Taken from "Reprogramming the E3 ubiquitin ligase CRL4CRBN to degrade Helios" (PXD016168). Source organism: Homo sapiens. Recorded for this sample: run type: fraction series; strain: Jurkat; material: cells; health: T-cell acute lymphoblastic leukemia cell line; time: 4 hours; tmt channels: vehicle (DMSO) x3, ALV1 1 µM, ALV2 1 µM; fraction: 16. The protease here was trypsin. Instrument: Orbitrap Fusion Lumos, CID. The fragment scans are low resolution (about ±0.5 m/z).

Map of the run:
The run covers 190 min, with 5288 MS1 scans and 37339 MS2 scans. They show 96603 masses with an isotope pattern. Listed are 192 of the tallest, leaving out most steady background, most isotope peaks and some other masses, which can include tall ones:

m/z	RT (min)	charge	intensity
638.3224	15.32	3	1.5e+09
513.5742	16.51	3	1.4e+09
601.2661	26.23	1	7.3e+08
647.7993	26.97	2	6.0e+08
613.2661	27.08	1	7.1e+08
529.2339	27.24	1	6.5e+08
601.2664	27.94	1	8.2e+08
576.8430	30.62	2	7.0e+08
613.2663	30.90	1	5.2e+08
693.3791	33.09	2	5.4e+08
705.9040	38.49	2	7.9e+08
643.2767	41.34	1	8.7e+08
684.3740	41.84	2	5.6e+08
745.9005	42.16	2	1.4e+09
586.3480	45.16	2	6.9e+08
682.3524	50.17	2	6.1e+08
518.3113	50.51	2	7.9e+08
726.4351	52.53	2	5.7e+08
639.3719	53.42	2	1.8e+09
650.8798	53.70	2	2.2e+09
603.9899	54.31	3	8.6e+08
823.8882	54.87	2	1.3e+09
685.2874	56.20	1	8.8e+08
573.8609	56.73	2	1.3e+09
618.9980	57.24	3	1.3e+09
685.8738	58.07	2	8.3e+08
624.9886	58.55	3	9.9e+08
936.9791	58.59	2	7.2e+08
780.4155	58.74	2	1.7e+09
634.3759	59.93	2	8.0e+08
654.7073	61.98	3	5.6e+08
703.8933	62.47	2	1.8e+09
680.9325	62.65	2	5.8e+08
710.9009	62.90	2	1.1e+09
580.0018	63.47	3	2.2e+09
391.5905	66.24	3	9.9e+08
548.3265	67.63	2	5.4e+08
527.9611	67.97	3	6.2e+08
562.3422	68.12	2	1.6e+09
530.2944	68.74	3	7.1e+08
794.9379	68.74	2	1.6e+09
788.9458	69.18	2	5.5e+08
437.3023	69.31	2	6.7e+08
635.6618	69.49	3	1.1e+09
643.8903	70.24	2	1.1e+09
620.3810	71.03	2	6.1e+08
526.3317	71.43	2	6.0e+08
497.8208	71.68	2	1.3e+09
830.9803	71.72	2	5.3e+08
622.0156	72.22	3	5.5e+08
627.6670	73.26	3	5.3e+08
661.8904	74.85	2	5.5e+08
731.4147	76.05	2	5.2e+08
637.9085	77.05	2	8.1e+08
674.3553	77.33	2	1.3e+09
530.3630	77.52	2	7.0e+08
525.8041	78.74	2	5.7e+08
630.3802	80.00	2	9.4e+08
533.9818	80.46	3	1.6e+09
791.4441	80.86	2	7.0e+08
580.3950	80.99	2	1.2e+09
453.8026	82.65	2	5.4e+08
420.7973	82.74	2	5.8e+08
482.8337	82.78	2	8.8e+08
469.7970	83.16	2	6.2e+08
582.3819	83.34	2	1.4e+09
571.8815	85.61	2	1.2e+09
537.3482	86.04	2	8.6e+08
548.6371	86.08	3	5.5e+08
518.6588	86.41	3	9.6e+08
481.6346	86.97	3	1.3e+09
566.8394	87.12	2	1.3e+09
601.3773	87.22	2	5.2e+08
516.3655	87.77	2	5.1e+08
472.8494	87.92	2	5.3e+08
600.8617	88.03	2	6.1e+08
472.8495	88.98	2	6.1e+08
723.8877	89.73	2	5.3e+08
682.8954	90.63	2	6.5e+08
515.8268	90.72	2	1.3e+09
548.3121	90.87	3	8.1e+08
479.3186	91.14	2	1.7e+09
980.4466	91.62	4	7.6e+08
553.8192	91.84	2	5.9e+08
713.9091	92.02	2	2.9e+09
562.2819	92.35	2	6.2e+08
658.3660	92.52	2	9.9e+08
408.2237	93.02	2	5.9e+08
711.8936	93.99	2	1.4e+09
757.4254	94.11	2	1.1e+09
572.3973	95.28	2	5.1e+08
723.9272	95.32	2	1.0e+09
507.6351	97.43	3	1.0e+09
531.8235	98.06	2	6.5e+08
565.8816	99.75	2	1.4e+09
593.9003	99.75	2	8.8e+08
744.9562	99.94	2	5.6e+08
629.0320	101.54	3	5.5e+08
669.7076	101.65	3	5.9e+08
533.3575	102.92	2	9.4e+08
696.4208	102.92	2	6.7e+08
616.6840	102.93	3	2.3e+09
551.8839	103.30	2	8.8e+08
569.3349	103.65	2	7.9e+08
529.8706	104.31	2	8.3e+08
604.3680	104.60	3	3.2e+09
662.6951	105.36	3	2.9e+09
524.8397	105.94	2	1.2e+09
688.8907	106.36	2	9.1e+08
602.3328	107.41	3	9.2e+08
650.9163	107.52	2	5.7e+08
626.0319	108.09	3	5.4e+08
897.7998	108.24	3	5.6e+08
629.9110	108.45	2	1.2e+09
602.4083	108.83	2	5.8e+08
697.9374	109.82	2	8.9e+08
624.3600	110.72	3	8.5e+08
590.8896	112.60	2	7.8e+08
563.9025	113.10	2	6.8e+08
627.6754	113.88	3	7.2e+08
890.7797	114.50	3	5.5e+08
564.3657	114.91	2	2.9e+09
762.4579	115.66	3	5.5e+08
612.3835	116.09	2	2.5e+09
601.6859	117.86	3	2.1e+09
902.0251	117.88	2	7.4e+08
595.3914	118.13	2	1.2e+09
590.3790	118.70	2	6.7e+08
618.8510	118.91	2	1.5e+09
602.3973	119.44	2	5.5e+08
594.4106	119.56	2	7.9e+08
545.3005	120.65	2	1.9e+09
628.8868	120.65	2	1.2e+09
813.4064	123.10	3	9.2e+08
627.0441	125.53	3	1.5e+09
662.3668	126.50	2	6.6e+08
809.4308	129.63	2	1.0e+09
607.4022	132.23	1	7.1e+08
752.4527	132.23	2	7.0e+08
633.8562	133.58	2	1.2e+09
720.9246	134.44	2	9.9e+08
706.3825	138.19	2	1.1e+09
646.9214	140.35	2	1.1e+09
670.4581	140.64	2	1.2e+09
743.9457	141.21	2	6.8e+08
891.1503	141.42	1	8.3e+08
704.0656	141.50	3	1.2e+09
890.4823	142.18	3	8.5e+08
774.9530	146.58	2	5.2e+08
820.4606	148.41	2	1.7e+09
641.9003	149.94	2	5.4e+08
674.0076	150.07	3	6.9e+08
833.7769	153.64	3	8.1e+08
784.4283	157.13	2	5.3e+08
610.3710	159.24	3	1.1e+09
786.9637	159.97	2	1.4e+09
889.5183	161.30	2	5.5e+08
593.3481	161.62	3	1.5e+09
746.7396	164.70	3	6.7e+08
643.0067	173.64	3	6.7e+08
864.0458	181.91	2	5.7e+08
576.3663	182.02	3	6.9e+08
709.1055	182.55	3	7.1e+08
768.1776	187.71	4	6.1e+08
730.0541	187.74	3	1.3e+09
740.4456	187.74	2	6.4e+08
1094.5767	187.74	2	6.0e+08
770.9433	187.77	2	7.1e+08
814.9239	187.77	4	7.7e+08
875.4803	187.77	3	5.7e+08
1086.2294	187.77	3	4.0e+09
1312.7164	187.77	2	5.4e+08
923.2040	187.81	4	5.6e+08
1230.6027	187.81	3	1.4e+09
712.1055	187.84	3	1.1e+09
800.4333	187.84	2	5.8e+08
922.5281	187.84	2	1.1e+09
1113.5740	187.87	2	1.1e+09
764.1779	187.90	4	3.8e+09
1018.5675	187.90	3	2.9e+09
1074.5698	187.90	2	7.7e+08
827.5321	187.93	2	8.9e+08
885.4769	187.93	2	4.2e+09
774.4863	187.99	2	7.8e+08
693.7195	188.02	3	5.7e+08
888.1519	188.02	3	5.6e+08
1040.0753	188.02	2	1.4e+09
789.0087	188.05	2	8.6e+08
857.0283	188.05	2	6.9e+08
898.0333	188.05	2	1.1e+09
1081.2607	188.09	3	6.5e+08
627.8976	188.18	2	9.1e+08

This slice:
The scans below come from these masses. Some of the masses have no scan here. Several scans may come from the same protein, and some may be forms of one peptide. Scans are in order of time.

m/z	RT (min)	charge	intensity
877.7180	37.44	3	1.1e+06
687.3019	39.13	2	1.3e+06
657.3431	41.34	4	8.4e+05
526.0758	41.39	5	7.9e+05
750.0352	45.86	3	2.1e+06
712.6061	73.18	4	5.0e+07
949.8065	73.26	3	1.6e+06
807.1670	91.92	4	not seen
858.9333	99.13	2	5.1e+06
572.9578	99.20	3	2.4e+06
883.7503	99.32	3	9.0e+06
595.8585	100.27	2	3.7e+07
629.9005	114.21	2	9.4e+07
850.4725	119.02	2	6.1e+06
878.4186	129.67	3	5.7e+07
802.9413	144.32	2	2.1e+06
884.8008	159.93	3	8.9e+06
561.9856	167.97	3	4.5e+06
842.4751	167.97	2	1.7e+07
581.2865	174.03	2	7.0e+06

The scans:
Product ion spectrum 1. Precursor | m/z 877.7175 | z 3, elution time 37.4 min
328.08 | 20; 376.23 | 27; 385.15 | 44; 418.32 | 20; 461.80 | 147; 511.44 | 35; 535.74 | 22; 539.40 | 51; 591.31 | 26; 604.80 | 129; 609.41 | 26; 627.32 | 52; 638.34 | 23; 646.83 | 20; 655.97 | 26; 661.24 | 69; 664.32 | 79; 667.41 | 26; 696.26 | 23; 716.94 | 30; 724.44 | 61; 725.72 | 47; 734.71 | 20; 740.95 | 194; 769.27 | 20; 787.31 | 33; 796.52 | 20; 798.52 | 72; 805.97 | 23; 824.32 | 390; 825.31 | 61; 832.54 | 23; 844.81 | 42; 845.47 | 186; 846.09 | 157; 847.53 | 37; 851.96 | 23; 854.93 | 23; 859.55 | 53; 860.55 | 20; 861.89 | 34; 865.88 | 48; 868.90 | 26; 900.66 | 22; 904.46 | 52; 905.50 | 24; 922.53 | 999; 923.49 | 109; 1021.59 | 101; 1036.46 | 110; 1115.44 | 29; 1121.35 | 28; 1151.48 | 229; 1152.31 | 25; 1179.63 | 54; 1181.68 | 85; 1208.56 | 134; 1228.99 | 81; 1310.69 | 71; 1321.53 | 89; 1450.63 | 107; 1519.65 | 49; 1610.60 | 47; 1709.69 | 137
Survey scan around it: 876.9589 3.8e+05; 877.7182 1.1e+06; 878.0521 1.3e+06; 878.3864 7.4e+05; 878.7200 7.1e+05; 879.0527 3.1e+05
Rank 1: (tmt)-C(cam)GGC(cam)C(cam)PDDGLEC(cam)VPTGQHQVR
Certainty: confident
Explained peaks: 461.80 = y8++ | 511.44 = y9++ | 539.40 = y4 | 591.31 = y10++ | 604.80 = b9++ | 655.97 = y11++ | 661.24 = b10++ | 664.32 = b4 | 667.41 = y5 | 716.94 = b11-H2O++ | 724.44 = y6 | 740.95 = y13++ | 798.52 = y14++ | 805.97 = b12++ | 824.32 = b5 | 825.31 = b5 isotope | 922.53 = y8 | 923.49 = y8 isotope | 1021.59 = y9 | 1036.46 = b7 | 1115.44 = b18++ | 1151.48 = b8 | 1152.31 = b8 isotope | 1179.63 = b19++ | 1181.68 = y10 | 1208.56 = b9 | 1228.99 = b20++ | 1310.69 = y11 | 1321.53 = b10 | 1450.63 = b11 | 1610.60 = b12 | 1709.69 = b13

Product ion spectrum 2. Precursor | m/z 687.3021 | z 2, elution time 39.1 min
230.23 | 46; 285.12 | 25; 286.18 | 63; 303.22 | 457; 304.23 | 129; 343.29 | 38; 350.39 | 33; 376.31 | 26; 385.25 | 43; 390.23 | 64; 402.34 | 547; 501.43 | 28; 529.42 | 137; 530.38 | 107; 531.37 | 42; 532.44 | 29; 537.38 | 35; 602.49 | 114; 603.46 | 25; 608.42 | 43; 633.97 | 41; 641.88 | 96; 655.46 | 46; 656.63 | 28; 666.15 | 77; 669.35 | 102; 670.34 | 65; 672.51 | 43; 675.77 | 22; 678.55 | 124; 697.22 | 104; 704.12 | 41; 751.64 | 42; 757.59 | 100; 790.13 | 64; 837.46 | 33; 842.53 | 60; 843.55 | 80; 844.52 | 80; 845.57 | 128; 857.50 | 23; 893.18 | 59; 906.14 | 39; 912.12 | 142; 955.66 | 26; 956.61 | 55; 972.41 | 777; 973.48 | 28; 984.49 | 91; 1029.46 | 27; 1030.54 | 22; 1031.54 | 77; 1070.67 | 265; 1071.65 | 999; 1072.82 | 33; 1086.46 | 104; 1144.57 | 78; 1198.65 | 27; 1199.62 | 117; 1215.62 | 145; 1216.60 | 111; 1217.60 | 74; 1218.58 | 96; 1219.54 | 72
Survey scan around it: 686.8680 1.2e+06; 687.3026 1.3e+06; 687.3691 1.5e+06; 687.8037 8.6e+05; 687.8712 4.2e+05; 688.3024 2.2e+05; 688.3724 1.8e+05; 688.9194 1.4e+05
Rank 1: (tmt)-C(cam)FC(cam)C(cam)DGGLR
Certainty: confident
Explained peaks: 385.25 = y4-NH3 | 390.23 = b1 | 402.34 = y4 | 537.38 = b2 | 669.35 = a3 | 678.55 = parent-H2O++ | 697.22 = b3 | 837.46 = y7 | 857.50 = b4 | 972.41 = b5 | 973.48 = b5 isotope | 984.49 = y8 | 1029.46 = b6 | 1030.54 = b6 isotope | 1086.46 = b7 | 1199.62 = b8

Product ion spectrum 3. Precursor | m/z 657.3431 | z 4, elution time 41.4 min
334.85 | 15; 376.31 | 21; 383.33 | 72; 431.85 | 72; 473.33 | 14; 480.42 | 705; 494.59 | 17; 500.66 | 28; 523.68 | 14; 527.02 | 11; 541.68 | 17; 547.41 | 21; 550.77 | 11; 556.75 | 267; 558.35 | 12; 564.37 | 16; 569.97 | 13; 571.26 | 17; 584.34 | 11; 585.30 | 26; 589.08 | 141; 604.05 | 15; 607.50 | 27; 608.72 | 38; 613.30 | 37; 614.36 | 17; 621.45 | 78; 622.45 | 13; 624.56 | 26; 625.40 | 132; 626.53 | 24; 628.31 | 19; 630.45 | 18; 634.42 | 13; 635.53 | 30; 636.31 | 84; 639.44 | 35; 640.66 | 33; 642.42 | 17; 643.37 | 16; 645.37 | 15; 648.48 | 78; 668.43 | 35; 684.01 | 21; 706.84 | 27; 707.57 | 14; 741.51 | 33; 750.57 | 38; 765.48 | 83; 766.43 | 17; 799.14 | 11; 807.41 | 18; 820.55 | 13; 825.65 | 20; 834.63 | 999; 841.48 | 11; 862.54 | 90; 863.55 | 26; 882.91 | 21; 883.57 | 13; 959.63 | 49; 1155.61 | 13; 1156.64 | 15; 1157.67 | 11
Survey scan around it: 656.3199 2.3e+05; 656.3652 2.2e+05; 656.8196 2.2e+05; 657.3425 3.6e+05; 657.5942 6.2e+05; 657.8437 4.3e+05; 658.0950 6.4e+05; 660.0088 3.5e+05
Rank 1: (tmt)-HLHVC(cam)AEHAQSPAPPPPPALDR
Certainty: confident
Explained peaks: 383.33 = y7++ | 431.85 = y8++ | 480.42 = b2 or y9++ | 556.75 = b13+++ | 589.08 = b14+++ | 607.50 = b8++ | 668.43 = y6 | 741.51 = b11-H2O++ | 750.57 = b11++ | 765.48 = y7 | 766.43 = y7 isotope | 825.65 = b13-H2O++ | 834.63 = b13++ | 862.54 = y8 | 863.55 = y8 isotope | 882.91 = b14++ | 959.63 = y9

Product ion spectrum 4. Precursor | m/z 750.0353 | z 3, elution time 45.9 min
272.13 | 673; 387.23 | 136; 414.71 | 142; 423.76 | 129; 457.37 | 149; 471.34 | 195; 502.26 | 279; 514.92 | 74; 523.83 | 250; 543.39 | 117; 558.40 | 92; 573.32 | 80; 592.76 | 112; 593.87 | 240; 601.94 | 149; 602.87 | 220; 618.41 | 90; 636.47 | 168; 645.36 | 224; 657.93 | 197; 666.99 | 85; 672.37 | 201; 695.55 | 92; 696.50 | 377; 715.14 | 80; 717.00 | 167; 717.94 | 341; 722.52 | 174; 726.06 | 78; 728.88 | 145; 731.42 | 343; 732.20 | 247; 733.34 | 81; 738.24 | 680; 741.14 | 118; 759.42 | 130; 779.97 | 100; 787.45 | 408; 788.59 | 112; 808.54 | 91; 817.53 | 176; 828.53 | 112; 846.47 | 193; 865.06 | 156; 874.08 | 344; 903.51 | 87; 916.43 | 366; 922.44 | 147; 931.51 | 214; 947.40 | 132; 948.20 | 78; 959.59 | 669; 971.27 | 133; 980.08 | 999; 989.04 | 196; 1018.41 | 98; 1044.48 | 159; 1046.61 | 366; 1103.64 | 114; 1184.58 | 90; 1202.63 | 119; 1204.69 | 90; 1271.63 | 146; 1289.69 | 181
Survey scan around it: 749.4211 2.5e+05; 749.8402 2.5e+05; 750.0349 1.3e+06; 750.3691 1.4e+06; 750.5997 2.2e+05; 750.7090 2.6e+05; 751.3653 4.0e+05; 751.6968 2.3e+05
Rank 1: (tmt)-QVTSNSLSGTQEDGLDDPR
Certainty: confident
Explained peaks: 272.13 = y2 | 387.23 = y3 | 457.37 = b2 | 502.26 = y4 | 543.39 = b9-H2O++ | 558.40 = b3 | 573.32 = y10++ | 601.94 = y11++ | 602.87 = b10++ | 636.47 = y12-H2O++ | 645.36 = b4 or y12++ | 657.93 = b11-H2O++ | 666.99 = b11++ | 672.37 = y6 | 722.52 = b12-H2O++ | 731.42 = b12++ | 759.42 = b5 | 779.97 = b13-H2O++ | 787.45 = y7 | 788.59 = y7 isotope | 808.54 = b14-H2O++ | 817.53 = b14++ | 828.53 = b6-H2O | 846.47 = b6 | 865.06 = b15-H2O++ | 874.08 = b15++ | 916.43 = y8 | 922.44 = b16-H2O++ | 931.51 = b16++ | 959.59 = b7 | 980.08 = b17-H2O++ | 989.04 = b17++ | 1044.48 = y9 | 1046.61 = b8 | 1103.64 = b9 | 1184.58 = y11-H2O | 1202.63 = y11 | 1204.69 = b10 | 1271.63 = y12-H2O | 1289.69 = y12

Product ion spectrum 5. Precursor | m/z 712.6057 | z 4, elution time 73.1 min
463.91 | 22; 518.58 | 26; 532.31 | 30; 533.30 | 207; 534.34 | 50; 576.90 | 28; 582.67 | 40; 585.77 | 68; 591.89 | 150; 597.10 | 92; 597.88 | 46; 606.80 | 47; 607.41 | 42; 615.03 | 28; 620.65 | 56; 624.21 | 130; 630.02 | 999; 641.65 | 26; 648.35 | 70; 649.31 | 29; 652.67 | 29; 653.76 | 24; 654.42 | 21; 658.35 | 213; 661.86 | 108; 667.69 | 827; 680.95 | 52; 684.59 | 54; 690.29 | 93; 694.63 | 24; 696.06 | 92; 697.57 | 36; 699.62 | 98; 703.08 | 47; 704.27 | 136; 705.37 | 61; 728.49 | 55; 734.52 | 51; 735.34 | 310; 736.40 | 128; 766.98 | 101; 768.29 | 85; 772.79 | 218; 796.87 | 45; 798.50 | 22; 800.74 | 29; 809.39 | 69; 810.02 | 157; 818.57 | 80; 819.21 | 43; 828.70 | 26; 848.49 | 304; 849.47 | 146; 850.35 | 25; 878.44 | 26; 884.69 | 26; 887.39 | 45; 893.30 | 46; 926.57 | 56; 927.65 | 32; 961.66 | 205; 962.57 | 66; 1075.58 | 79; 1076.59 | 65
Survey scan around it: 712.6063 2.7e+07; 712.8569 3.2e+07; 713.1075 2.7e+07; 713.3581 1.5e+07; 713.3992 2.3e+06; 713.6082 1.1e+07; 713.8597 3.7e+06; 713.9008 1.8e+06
Rank 1: (tmt)-VLNQNQHENDITHNLLSDTC(cam)PR
Certainty: confident
Explained peaks: 533.30 = y4 | 534.34 = y4 isotope | 591.89 = b13+++ | 597.10 = b8++ | 630.02 = b14+++ | 648.35 = y5 | 649.31 = y5 isotope | 667.69 = b15+++ | 735.34 = y6 | 736.40 = y6 isotope | 768.29 = b11++ | 772.79 = b18+++ | 798.50 = b5 | 818.57 = b12++ | 848.49 = y7 | 849.47 = y7 isotope | 926.57 = b6 | 927.65 = b6 isotope | 961.66 = y16++ or y8 | 1075.58 = y9 | 1076.59 = y9 isotope

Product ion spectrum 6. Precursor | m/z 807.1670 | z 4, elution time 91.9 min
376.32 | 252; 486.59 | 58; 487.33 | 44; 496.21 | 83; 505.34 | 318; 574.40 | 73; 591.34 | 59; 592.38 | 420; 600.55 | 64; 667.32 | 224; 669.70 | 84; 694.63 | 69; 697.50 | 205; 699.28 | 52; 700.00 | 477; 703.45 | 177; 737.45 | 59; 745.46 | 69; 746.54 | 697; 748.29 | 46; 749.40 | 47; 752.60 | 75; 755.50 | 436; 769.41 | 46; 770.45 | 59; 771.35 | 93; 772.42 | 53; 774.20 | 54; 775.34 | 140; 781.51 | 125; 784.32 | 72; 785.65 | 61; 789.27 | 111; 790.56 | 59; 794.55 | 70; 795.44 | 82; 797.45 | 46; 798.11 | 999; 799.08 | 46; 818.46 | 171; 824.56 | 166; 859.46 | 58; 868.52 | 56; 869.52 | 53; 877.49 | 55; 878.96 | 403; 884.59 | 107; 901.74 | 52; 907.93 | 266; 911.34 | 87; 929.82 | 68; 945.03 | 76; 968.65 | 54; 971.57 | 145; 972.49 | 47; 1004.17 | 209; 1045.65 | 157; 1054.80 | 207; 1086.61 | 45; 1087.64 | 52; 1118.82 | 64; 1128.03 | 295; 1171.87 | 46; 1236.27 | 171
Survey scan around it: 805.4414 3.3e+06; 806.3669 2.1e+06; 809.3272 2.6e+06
Rank 1: (tmt)-QK(tmt)PEEEAGAPVPEDATFSEYSEK(tmt)
Certainty: confident
Explained peaks: 376.32 = y1 | 487.33 = y2-H2O | 505.34 = y2 | 574.40 = y3-H2O | 592.38 = y3 | 600.55 = b6++ | 697.50 = b2-H2O | 700.00 = b9++ | 703.45 = y10++ | 737.45 = y4-H2O | 755.50 = y4 | 794.55 = b3-H2O | 798.11 = b11++ | 884.59 = y5 | 911.34 = b13++ | 968.65 = b14++ | 971.57 = y6 | 972.49 = y6 isotope | 1004.17 = b15++ | 1045.65 = b16-H2O++ | 1054.80 = b16++ | 1128.03 = b17++ | 1236.27 = b19++

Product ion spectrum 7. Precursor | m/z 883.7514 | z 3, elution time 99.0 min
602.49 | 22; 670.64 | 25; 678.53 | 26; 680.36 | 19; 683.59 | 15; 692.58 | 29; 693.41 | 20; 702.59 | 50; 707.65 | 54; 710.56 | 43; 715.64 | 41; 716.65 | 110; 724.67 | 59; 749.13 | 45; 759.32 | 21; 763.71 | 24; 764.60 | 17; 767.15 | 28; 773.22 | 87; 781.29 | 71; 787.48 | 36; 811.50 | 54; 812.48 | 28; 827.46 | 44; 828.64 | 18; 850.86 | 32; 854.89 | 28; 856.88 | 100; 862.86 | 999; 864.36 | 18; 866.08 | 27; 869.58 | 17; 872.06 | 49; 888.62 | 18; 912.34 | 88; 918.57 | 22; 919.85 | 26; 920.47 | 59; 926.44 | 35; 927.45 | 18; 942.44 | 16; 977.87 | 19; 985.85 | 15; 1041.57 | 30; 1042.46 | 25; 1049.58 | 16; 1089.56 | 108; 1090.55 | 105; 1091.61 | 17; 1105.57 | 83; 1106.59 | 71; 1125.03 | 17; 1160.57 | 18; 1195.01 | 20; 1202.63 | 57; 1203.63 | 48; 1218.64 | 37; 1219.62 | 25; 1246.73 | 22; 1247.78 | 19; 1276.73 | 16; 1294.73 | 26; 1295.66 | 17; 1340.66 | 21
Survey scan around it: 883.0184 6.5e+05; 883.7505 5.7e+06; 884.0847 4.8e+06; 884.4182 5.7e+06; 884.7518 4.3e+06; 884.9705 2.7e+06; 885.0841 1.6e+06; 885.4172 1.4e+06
Rank 1: (tmt)-TATVGGAMMGSTHIYDM(ox)STVMSR
Certainty: likely
Other contenders: (tmt)-TATVGGAMMGSTHIYDMSTVM(ox)SR, unlikely; (tmt)-TATVGGAMM(ox)GSTHIYDMSTVMSR, unlikely
Explained peaks, taking the likeliest candidate: 602.49 = b4 | 678.53 = y11++ | 716.65 = b13++ or y20+++ | 773.22 = b14++ | 787.48 = b7 | 827.46 = y7 | 828.64 = y7 isotope | 912.34 = b16++ | 918.57 = b8 | 1089.56 = b10-NH3 | 1105.57 = y9 | 1218.64 = y10 | 1219.62 = y10 isotope | 1294.73 = b12 | 1295.66 = b12 isotope

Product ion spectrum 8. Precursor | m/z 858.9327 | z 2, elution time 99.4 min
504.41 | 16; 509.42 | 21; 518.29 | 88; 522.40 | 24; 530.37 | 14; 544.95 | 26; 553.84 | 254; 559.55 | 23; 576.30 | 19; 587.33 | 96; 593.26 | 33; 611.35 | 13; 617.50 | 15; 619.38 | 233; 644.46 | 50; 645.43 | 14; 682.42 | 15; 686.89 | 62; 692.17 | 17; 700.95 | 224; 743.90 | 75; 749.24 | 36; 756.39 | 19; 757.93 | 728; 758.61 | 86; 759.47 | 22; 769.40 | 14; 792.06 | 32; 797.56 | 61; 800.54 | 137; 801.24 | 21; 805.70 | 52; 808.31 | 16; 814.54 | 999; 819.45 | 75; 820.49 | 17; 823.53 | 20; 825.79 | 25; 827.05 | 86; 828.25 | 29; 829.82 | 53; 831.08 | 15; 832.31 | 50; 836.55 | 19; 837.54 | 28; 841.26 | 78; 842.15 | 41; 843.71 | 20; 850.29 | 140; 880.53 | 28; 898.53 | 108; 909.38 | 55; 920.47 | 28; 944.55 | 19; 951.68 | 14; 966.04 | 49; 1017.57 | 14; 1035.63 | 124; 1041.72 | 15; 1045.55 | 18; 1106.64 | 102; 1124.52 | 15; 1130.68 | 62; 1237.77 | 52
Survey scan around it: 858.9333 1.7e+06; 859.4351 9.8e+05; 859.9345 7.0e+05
Rank 1: (tmt)-NNEPLTHAMYNLA
Certainty: confident
Explained peaks: 518.29 = b7++ | 553.84 = b8++ | 587.33 = b3 | 593.26 = y5-H2O | 611.35 = y5 | 619.38 = b9++ | 700.95 = b10++ | 757.93 = b11++ | 797.56 = b5 | 814.54 = b12++ | 819.45 = y7 | 820.49 = y7 isotope | 850.29 = parent-H2O++ | 880.53 = b6-H2O | 898.53 = b6 | 920.47 = y8 | 1035.63 = b7 | 1106.64 = b8 | 1130.68 = y10 | 1237.77 = b9

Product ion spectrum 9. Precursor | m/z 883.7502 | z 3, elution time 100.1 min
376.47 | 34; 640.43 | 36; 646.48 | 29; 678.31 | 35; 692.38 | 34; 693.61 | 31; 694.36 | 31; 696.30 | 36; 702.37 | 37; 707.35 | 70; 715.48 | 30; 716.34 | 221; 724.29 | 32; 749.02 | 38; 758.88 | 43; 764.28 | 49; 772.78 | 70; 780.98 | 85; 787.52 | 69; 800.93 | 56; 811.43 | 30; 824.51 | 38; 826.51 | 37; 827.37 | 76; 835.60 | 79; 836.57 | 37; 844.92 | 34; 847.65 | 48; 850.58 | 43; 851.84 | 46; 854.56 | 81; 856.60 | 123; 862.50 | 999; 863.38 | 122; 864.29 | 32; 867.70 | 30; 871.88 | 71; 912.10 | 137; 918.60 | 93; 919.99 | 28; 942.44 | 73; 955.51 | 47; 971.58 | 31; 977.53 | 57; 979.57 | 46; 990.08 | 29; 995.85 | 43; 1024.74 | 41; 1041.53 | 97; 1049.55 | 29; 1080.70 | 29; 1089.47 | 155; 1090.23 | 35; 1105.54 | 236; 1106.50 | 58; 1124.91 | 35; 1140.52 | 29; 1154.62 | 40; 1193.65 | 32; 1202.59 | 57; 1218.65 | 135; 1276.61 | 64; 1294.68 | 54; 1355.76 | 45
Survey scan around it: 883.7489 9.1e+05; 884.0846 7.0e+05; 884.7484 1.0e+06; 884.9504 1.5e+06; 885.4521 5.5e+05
Rank 1: (tmt)-TATVGGAMMGSTHIYDMSTVM(ox)SR
Certainty: probable
Explained peaks: 696.30 = y6 | 787.52 = b7 | 800.93 = y14++ | 827.37 = y7 | 854.56 = b15++ | 912.10 = b16++ | 918.60 = b8 | 942.44 = y8 | 977.53 = b17++ | 1049.55 = b9 | 1105.54 = y9 | 1193.65 = b11 | 1218.65 = y10 | 1294.68 = b12 | 1355.76 = y11

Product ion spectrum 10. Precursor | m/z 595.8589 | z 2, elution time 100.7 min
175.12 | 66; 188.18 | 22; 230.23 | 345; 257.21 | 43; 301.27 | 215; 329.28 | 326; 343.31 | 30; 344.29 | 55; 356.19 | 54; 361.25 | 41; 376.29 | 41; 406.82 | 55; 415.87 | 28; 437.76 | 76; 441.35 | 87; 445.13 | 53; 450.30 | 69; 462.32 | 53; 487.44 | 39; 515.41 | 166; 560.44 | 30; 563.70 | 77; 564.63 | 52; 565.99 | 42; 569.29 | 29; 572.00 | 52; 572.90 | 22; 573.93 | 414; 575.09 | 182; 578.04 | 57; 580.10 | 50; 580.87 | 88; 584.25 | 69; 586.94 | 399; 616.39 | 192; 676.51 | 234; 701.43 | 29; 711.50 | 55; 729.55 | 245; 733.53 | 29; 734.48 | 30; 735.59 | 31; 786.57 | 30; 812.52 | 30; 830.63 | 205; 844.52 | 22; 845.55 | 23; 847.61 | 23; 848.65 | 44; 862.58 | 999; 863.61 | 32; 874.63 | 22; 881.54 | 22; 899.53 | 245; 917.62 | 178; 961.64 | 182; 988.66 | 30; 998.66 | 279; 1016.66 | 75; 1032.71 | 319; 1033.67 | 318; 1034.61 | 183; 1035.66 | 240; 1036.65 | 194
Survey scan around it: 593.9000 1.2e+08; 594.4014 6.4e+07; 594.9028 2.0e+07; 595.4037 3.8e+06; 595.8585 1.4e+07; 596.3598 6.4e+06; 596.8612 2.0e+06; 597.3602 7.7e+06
Rank 1: (tmt)-VWTITSVR
Certainty: confident
Explained peaks: 175.12 = y1 | 257.21 = y2-NH3 | 301.27 = a1 | 329.28 = b1 | 343.31 = y3-H2O | 344.29 = y3-NH3 | 361.25 = y3 | 462.32 = y4 | 487.44 = a2 | 515.41 = b2 | 586.94 = parent-H2O++ | 616.39 = b3 | 676.51 = y6 | 711.50 = b4-H2O | 729.55 = b4 | 812.52 = b5-H2O | 830.63 = b5 | 844.52 = y7-H2O | 845.55 = y7-NH3 | 862.58 = y7 | 863.61 = y7 isotope | 899.53 = b6-H2O | 917.62 = b6 | 988.66 = a7 | 998.66 = b7-H2O | 1016.66 = b7

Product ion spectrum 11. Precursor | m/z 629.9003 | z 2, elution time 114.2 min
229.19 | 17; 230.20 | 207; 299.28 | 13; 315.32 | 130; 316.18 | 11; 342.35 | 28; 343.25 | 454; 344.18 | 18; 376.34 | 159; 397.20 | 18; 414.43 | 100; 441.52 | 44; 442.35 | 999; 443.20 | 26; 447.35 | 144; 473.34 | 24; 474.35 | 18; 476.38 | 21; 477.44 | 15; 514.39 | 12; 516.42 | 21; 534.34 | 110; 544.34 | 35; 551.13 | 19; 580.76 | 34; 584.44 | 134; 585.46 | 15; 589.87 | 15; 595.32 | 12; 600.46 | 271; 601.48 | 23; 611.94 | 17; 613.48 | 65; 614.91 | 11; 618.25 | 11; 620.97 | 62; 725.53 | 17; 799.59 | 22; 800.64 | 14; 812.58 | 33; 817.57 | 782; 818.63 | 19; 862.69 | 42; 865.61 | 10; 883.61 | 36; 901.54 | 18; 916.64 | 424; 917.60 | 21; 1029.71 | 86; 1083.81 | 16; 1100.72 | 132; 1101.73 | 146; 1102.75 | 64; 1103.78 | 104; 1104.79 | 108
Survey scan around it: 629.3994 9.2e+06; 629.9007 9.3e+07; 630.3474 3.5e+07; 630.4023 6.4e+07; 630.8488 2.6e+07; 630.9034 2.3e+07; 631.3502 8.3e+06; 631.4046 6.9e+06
Rank 1: (tmt)-LVWPSAK(tmt)
Certainty: confident
Explained peaks: 315.32 = a1 | 343.25 = b1 | 376.34 = y1 | 414.43 = a2 | 442.35 = b2 | 443.20 = b2 isotope | 447.35 = y2 | 516.42 = y3-H2O | 534.34 = y3 | 600.46 = a3 | 613.48 = y4-H2O | 620.97 = parent-H2O++ | 725.53 = b4 | 799.59 = y5-H2O | 800.64 = y5-H2O isotope | 812.58 = b5 | 817.57 = y5 | 818.63 = y5 isotope | 883.61 = b6 | 916.64 = y6 | 917.60 = y6 isotope

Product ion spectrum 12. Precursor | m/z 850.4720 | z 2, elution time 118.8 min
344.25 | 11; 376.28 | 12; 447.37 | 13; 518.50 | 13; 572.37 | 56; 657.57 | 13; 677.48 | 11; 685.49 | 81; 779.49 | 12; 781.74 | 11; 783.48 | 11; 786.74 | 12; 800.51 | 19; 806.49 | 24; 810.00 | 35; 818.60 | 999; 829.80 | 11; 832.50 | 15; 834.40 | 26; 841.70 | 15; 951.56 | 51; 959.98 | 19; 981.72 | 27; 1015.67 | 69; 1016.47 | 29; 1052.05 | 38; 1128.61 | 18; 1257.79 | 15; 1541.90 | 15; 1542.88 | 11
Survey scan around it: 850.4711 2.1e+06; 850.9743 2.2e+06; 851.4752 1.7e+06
Rank 1: (tmt)-NVEIPQLNQLM(ox)R
Certainty: probable
Explained peaks: 572.37 = b3 | 677.48 = y5 | 685.49 = b4 | 1015.67 = y8 | 1016.47 = y8 isotope

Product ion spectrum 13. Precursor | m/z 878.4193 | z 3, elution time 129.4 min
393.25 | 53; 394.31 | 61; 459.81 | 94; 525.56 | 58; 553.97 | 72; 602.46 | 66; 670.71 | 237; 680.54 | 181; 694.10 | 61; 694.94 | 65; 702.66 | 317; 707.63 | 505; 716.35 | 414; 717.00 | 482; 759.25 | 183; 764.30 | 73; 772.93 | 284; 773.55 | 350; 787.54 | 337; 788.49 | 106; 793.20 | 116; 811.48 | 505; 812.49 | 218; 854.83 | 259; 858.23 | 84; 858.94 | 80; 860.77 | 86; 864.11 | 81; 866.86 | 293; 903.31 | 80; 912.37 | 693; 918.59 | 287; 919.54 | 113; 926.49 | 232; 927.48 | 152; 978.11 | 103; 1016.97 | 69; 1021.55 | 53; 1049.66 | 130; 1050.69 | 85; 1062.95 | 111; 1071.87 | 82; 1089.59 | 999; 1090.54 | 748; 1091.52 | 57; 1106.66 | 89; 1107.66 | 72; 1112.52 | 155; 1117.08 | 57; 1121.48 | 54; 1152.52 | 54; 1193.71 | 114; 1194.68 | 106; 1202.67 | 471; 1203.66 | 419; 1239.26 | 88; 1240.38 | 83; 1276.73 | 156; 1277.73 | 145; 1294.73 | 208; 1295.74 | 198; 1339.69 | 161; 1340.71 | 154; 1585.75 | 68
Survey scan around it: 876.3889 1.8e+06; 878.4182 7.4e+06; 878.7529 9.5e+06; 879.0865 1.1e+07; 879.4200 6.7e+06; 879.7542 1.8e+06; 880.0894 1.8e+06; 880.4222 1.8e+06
Compared with scan 9, the neutral mass is about 15.99 Da lighter. The peaks in common include scan 9's b7, b8, b9, b11, b12, b15++ and b16++. Shifted by that mass: scan 9's y6 to 680.54, y7 to 811.48, y8 to 926.49, y9 to 1089.59, y10 to 1202.67.
Rank 1: (tmt)-TATVGGAMMGSTHIYDMSTVMSR
Certainty: confident
Explained peaks: 393.25 = y3 | 394.31 = b7++ | 459.81 = b8++ | 525.56 = b9++ | 553.97 = b10++ | 602.46 = b4 | 670.71 = y11++ | 680.54 = y6 | 707.63 = b13-H2O++ | 716.35 = b13++ | 772.93 = b14++ | 787.54 = b7 | 788.49 = b7 isotope | 793.20 = y14++ | 811.48 = y7 | 812.49 = y7 isotope | 854.83 = b15++ | 903.31 = b16-H2O++ | 912.37 = b16++ | 918.59 = b8 | 919.54 = b8 isotope | 926.49 = y8 | 927.48 = y8 isotope | 1049.66 = b9 | 1050.69 = b9 isotope | 1071.87 = b19++ | 1089.59 = y9 | 1090.54 = y9 isotope | 1106.66 = b10 | 1193.71 = b11 | 1194.68 = b11 isotope | 1202.67 = y10 | 1203.66 = y10 isotope | 1276.73 = b12-H2O | 1277.73 = b12-H2O isotope | 1294.73 = b12 | 1295.74 = b12 isotope | 1339.69 = y11 | 1340.71 = y11 isotope

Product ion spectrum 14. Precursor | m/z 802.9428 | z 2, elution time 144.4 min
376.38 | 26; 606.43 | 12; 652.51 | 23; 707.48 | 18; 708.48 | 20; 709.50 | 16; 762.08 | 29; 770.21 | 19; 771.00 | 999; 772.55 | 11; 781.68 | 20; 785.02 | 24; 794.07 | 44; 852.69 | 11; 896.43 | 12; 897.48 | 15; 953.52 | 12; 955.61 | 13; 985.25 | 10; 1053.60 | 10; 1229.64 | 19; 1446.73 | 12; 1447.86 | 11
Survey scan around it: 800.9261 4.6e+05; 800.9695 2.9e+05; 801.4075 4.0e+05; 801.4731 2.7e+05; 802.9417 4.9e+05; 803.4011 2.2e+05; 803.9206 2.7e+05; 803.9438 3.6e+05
Rank 1: (tmt)-TFQM(ox)AEYLK(tmt)
Certainty: probable
Explained peaks: 376.38 = y1 | 606.43 = b3 | 652.51 = y3 | 794.07 = parent-H2O++ | 953.52 = b6 | 1229.64 = b8

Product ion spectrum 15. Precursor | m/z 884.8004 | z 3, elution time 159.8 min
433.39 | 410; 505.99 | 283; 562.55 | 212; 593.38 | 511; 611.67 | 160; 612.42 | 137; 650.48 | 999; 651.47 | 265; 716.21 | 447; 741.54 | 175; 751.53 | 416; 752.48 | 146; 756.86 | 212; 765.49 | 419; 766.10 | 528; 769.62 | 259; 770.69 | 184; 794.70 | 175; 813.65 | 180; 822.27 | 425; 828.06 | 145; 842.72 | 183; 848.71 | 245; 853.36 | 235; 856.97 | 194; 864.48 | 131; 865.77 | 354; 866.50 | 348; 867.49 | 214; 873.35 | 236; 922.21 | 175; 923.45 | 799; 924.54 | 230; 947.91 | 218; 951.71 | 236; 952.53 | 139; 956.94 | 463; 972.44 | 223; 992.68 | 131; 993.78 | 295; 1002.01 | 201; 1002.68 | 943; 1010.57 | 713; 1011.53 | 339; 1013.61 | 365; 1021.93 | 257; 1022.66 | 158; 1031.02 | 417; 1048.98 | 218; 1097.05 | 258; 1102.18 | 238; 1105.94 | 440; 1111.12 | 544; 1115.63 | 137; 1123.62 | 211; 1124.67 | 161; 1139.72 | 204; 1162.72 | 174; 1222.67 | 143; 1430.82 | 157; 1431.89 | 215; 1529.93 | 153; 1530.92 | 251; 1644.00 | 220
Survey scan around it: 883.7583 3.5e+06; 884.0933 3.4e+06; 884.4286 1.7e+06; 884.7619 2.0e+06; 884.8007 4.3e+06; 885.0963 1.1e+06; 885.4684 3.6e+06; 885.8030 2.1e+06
Rank 1: DTILNAIEQHPVVVISGDTGC(cam)GK(tmt)
Certainty: confident
Explained peaks: 433.39 = y2 | 505.99 = y8++ | 562.55 = y9++ | 593.38 = y3 | 650.48 = y4 | 651.47 = y4 isotope | 716.21 = b13++ | 741.54 = b7 | 751.53 = y5 | 752.48 = y5 isotope | 765.49 = b14++ | 822.27 = b15++ | 828.06 = y14++ | 865.77 = b16++ | 866.50 = y6 | 867.49 = y6 isotope | 923.45 = y7 | 924.54 = y7 isotope | 951.71 = b18++ | 956.94 = y16++ | 1002.01 = b19++ | 1010.57 = y8 | 1011.53 = y8 isotope | 1031.02 = b20++ | 1048.98 = y18++ | 1105.94 = y19++ | 1123.62 = y9 | 1124.67 = y9 isotope | 1222.67 = y10 | 1430.82 = b13 | 1529.93 = b14

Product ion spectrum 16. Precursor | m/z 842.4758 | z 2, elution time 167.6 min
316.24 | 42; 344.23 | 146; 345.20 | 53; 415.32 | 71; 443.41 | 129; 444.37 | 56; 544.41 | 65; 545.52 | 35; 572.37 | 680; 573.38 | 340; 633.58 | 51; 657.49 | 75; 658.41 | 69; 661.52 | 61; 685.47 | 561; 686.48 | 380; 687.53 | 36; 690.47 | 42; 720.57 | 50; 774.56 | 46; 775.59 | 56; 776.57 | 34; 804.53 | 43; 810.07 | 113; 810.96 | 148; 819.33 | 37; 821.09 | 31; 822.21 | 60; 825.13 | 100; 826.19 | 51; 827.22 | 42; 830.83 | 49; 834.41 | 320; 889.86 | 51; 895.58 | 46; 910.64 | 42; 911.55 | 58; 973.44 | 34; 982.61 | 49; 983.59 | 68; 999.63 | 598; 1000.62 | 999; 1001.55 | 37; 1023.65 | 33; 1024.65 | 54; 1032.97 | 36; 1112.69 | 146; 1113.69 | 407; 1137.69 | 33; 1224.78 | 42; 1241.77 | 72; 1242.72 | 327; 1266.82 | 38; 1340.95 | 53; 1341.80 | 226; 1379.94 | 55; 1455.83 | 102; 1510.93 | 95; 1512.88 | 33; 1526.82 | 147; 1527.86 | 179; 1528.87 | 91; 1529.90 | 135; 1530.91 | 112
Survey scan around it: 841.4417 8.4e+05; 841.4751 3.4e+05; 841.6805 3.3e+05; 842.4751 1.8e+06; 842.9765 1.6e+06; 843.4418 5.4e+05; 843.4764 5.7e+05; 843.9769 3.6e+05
Against scan 12, the neutral mass is about 15.99 Da lighter. The peaks in common include scan 12's b3 and b4. Shifted by that mass: that scan's y5 to 661.52, y8 to 999.63.
Rank 1: (tmt)-NVEIPQLNQLMR
Certainty: confident
Explained peaks: 316.24 = a1 | 344.23 = b1 | 415.32 = a2 | 443.41 = b2 | 544.41 = a3 | 572.37 = b3 | 573.38 = b3 isotope | 657.49 = a4 | 661.52 = y5 | 685.47 = b4 | 774.56 = y6 | 834.41 = parent-NH3++ | 910.64 = b6 | 982.61 = y8-NH3 | 999.63 = y8 | 1023.65 = b7 | 1112.69 = y9 | 1137.69 = b8 | 1224.78 = y10-NH3 | 1241.77 = y10

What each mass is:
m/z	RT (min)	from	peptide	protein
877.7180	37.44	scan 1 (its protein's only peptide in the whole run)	(tmt)-C(cam)GGC(cam)C(cam)PDDGLEC(cam)VPTGQHQVR	VEGFB (rests on one peptide)
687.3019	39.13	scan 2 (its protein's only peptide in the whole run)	(tmt)-C(cam)FC(cam)C(cam)DGGLR	BIRC2 (or a close relative) (rests on one peptide)
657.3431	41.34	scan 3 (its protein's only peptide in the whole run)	(tmt)-HLHVC(cam)AEHAQSPAPPPPPALDR	ZNF414 (rests on one peptide)
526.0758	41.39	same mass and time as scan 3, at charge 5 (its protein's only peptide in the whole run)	(tmt)-HLHVC(cam)AEHAQSPAPPPPPALDR	ZNF414 (rests on one peptide)
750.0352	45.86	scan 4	(tmt)-QVTSNSLSGTQEDGLDDPR	LRPAP1
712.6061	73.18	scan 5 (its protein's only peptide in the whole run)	(tmt)-VLNQNQHENDITHNLLSDTC(cam)PR	CD1A (rests on one peptide)
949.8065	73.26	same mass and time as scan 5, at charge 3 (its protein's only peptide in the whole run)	(tmt)-VLNQNQHENDITHNLLSDTC(cam)PR	CD1A (rests on one peptide)
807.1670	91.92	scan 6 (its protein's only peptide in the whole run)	(tmt)-QK(tmt)PEEEAGAPVPEDATFSEYSEK(tmt)	PRDM15 (rests on one peptide)
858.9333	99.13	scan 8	(tmt)-NNEPLTHAMYNLA	DHX30
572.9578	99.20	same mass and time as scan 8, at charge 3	(tmt)-NNEPLTHAMYNLA	DHX30
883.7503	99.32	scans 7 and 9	(tmt)-TATVGGAMMGSTHIYDMSTVM(ox)SR	SF3B2
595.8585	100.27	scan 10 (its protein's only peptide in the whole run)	(tmt)-VWTITSVR	NOLC1 (rests on one peptide)
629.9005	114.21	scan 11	(tmt)-LVWPSAK(tmt)	MMS19
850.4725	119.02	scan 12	(tmt)-NVEIPQLNQLM(ox)R	MMS19
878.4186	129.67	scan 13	(tmt)-TATVGGAMMGSTHIYDMSTVMSR	SF3B2
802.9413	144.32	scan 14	(tmt)-TFQM(ox)AEYLK(tmt)	RFC2
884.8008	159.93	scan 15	DTILNAIEQHPVVVISGDTGC(cam)GK(tmt)	DHX30
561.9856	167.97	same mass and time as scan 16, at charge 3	(tmt)-NVEIPQLNQLMR	MMS19
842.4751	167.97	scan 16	(tmt)-NVEIPQLNQLMR	MMS19
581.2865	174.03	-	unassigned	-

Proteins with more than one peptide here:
- Scans 8 and 15: 2 peptides of ATP-dependent RNA helicase DHX30 (DHX30, Q7L2E3). These scans cover residues 321-333 and 441-463 of its 1194 residues.
- Scans 11, 12 and 16: 2 peptides of MMS19 nucleotide excision repair protein homolog (MMS19, Q96T76). These scans cover residues 367-373 and 728-739 of its 1030 residues.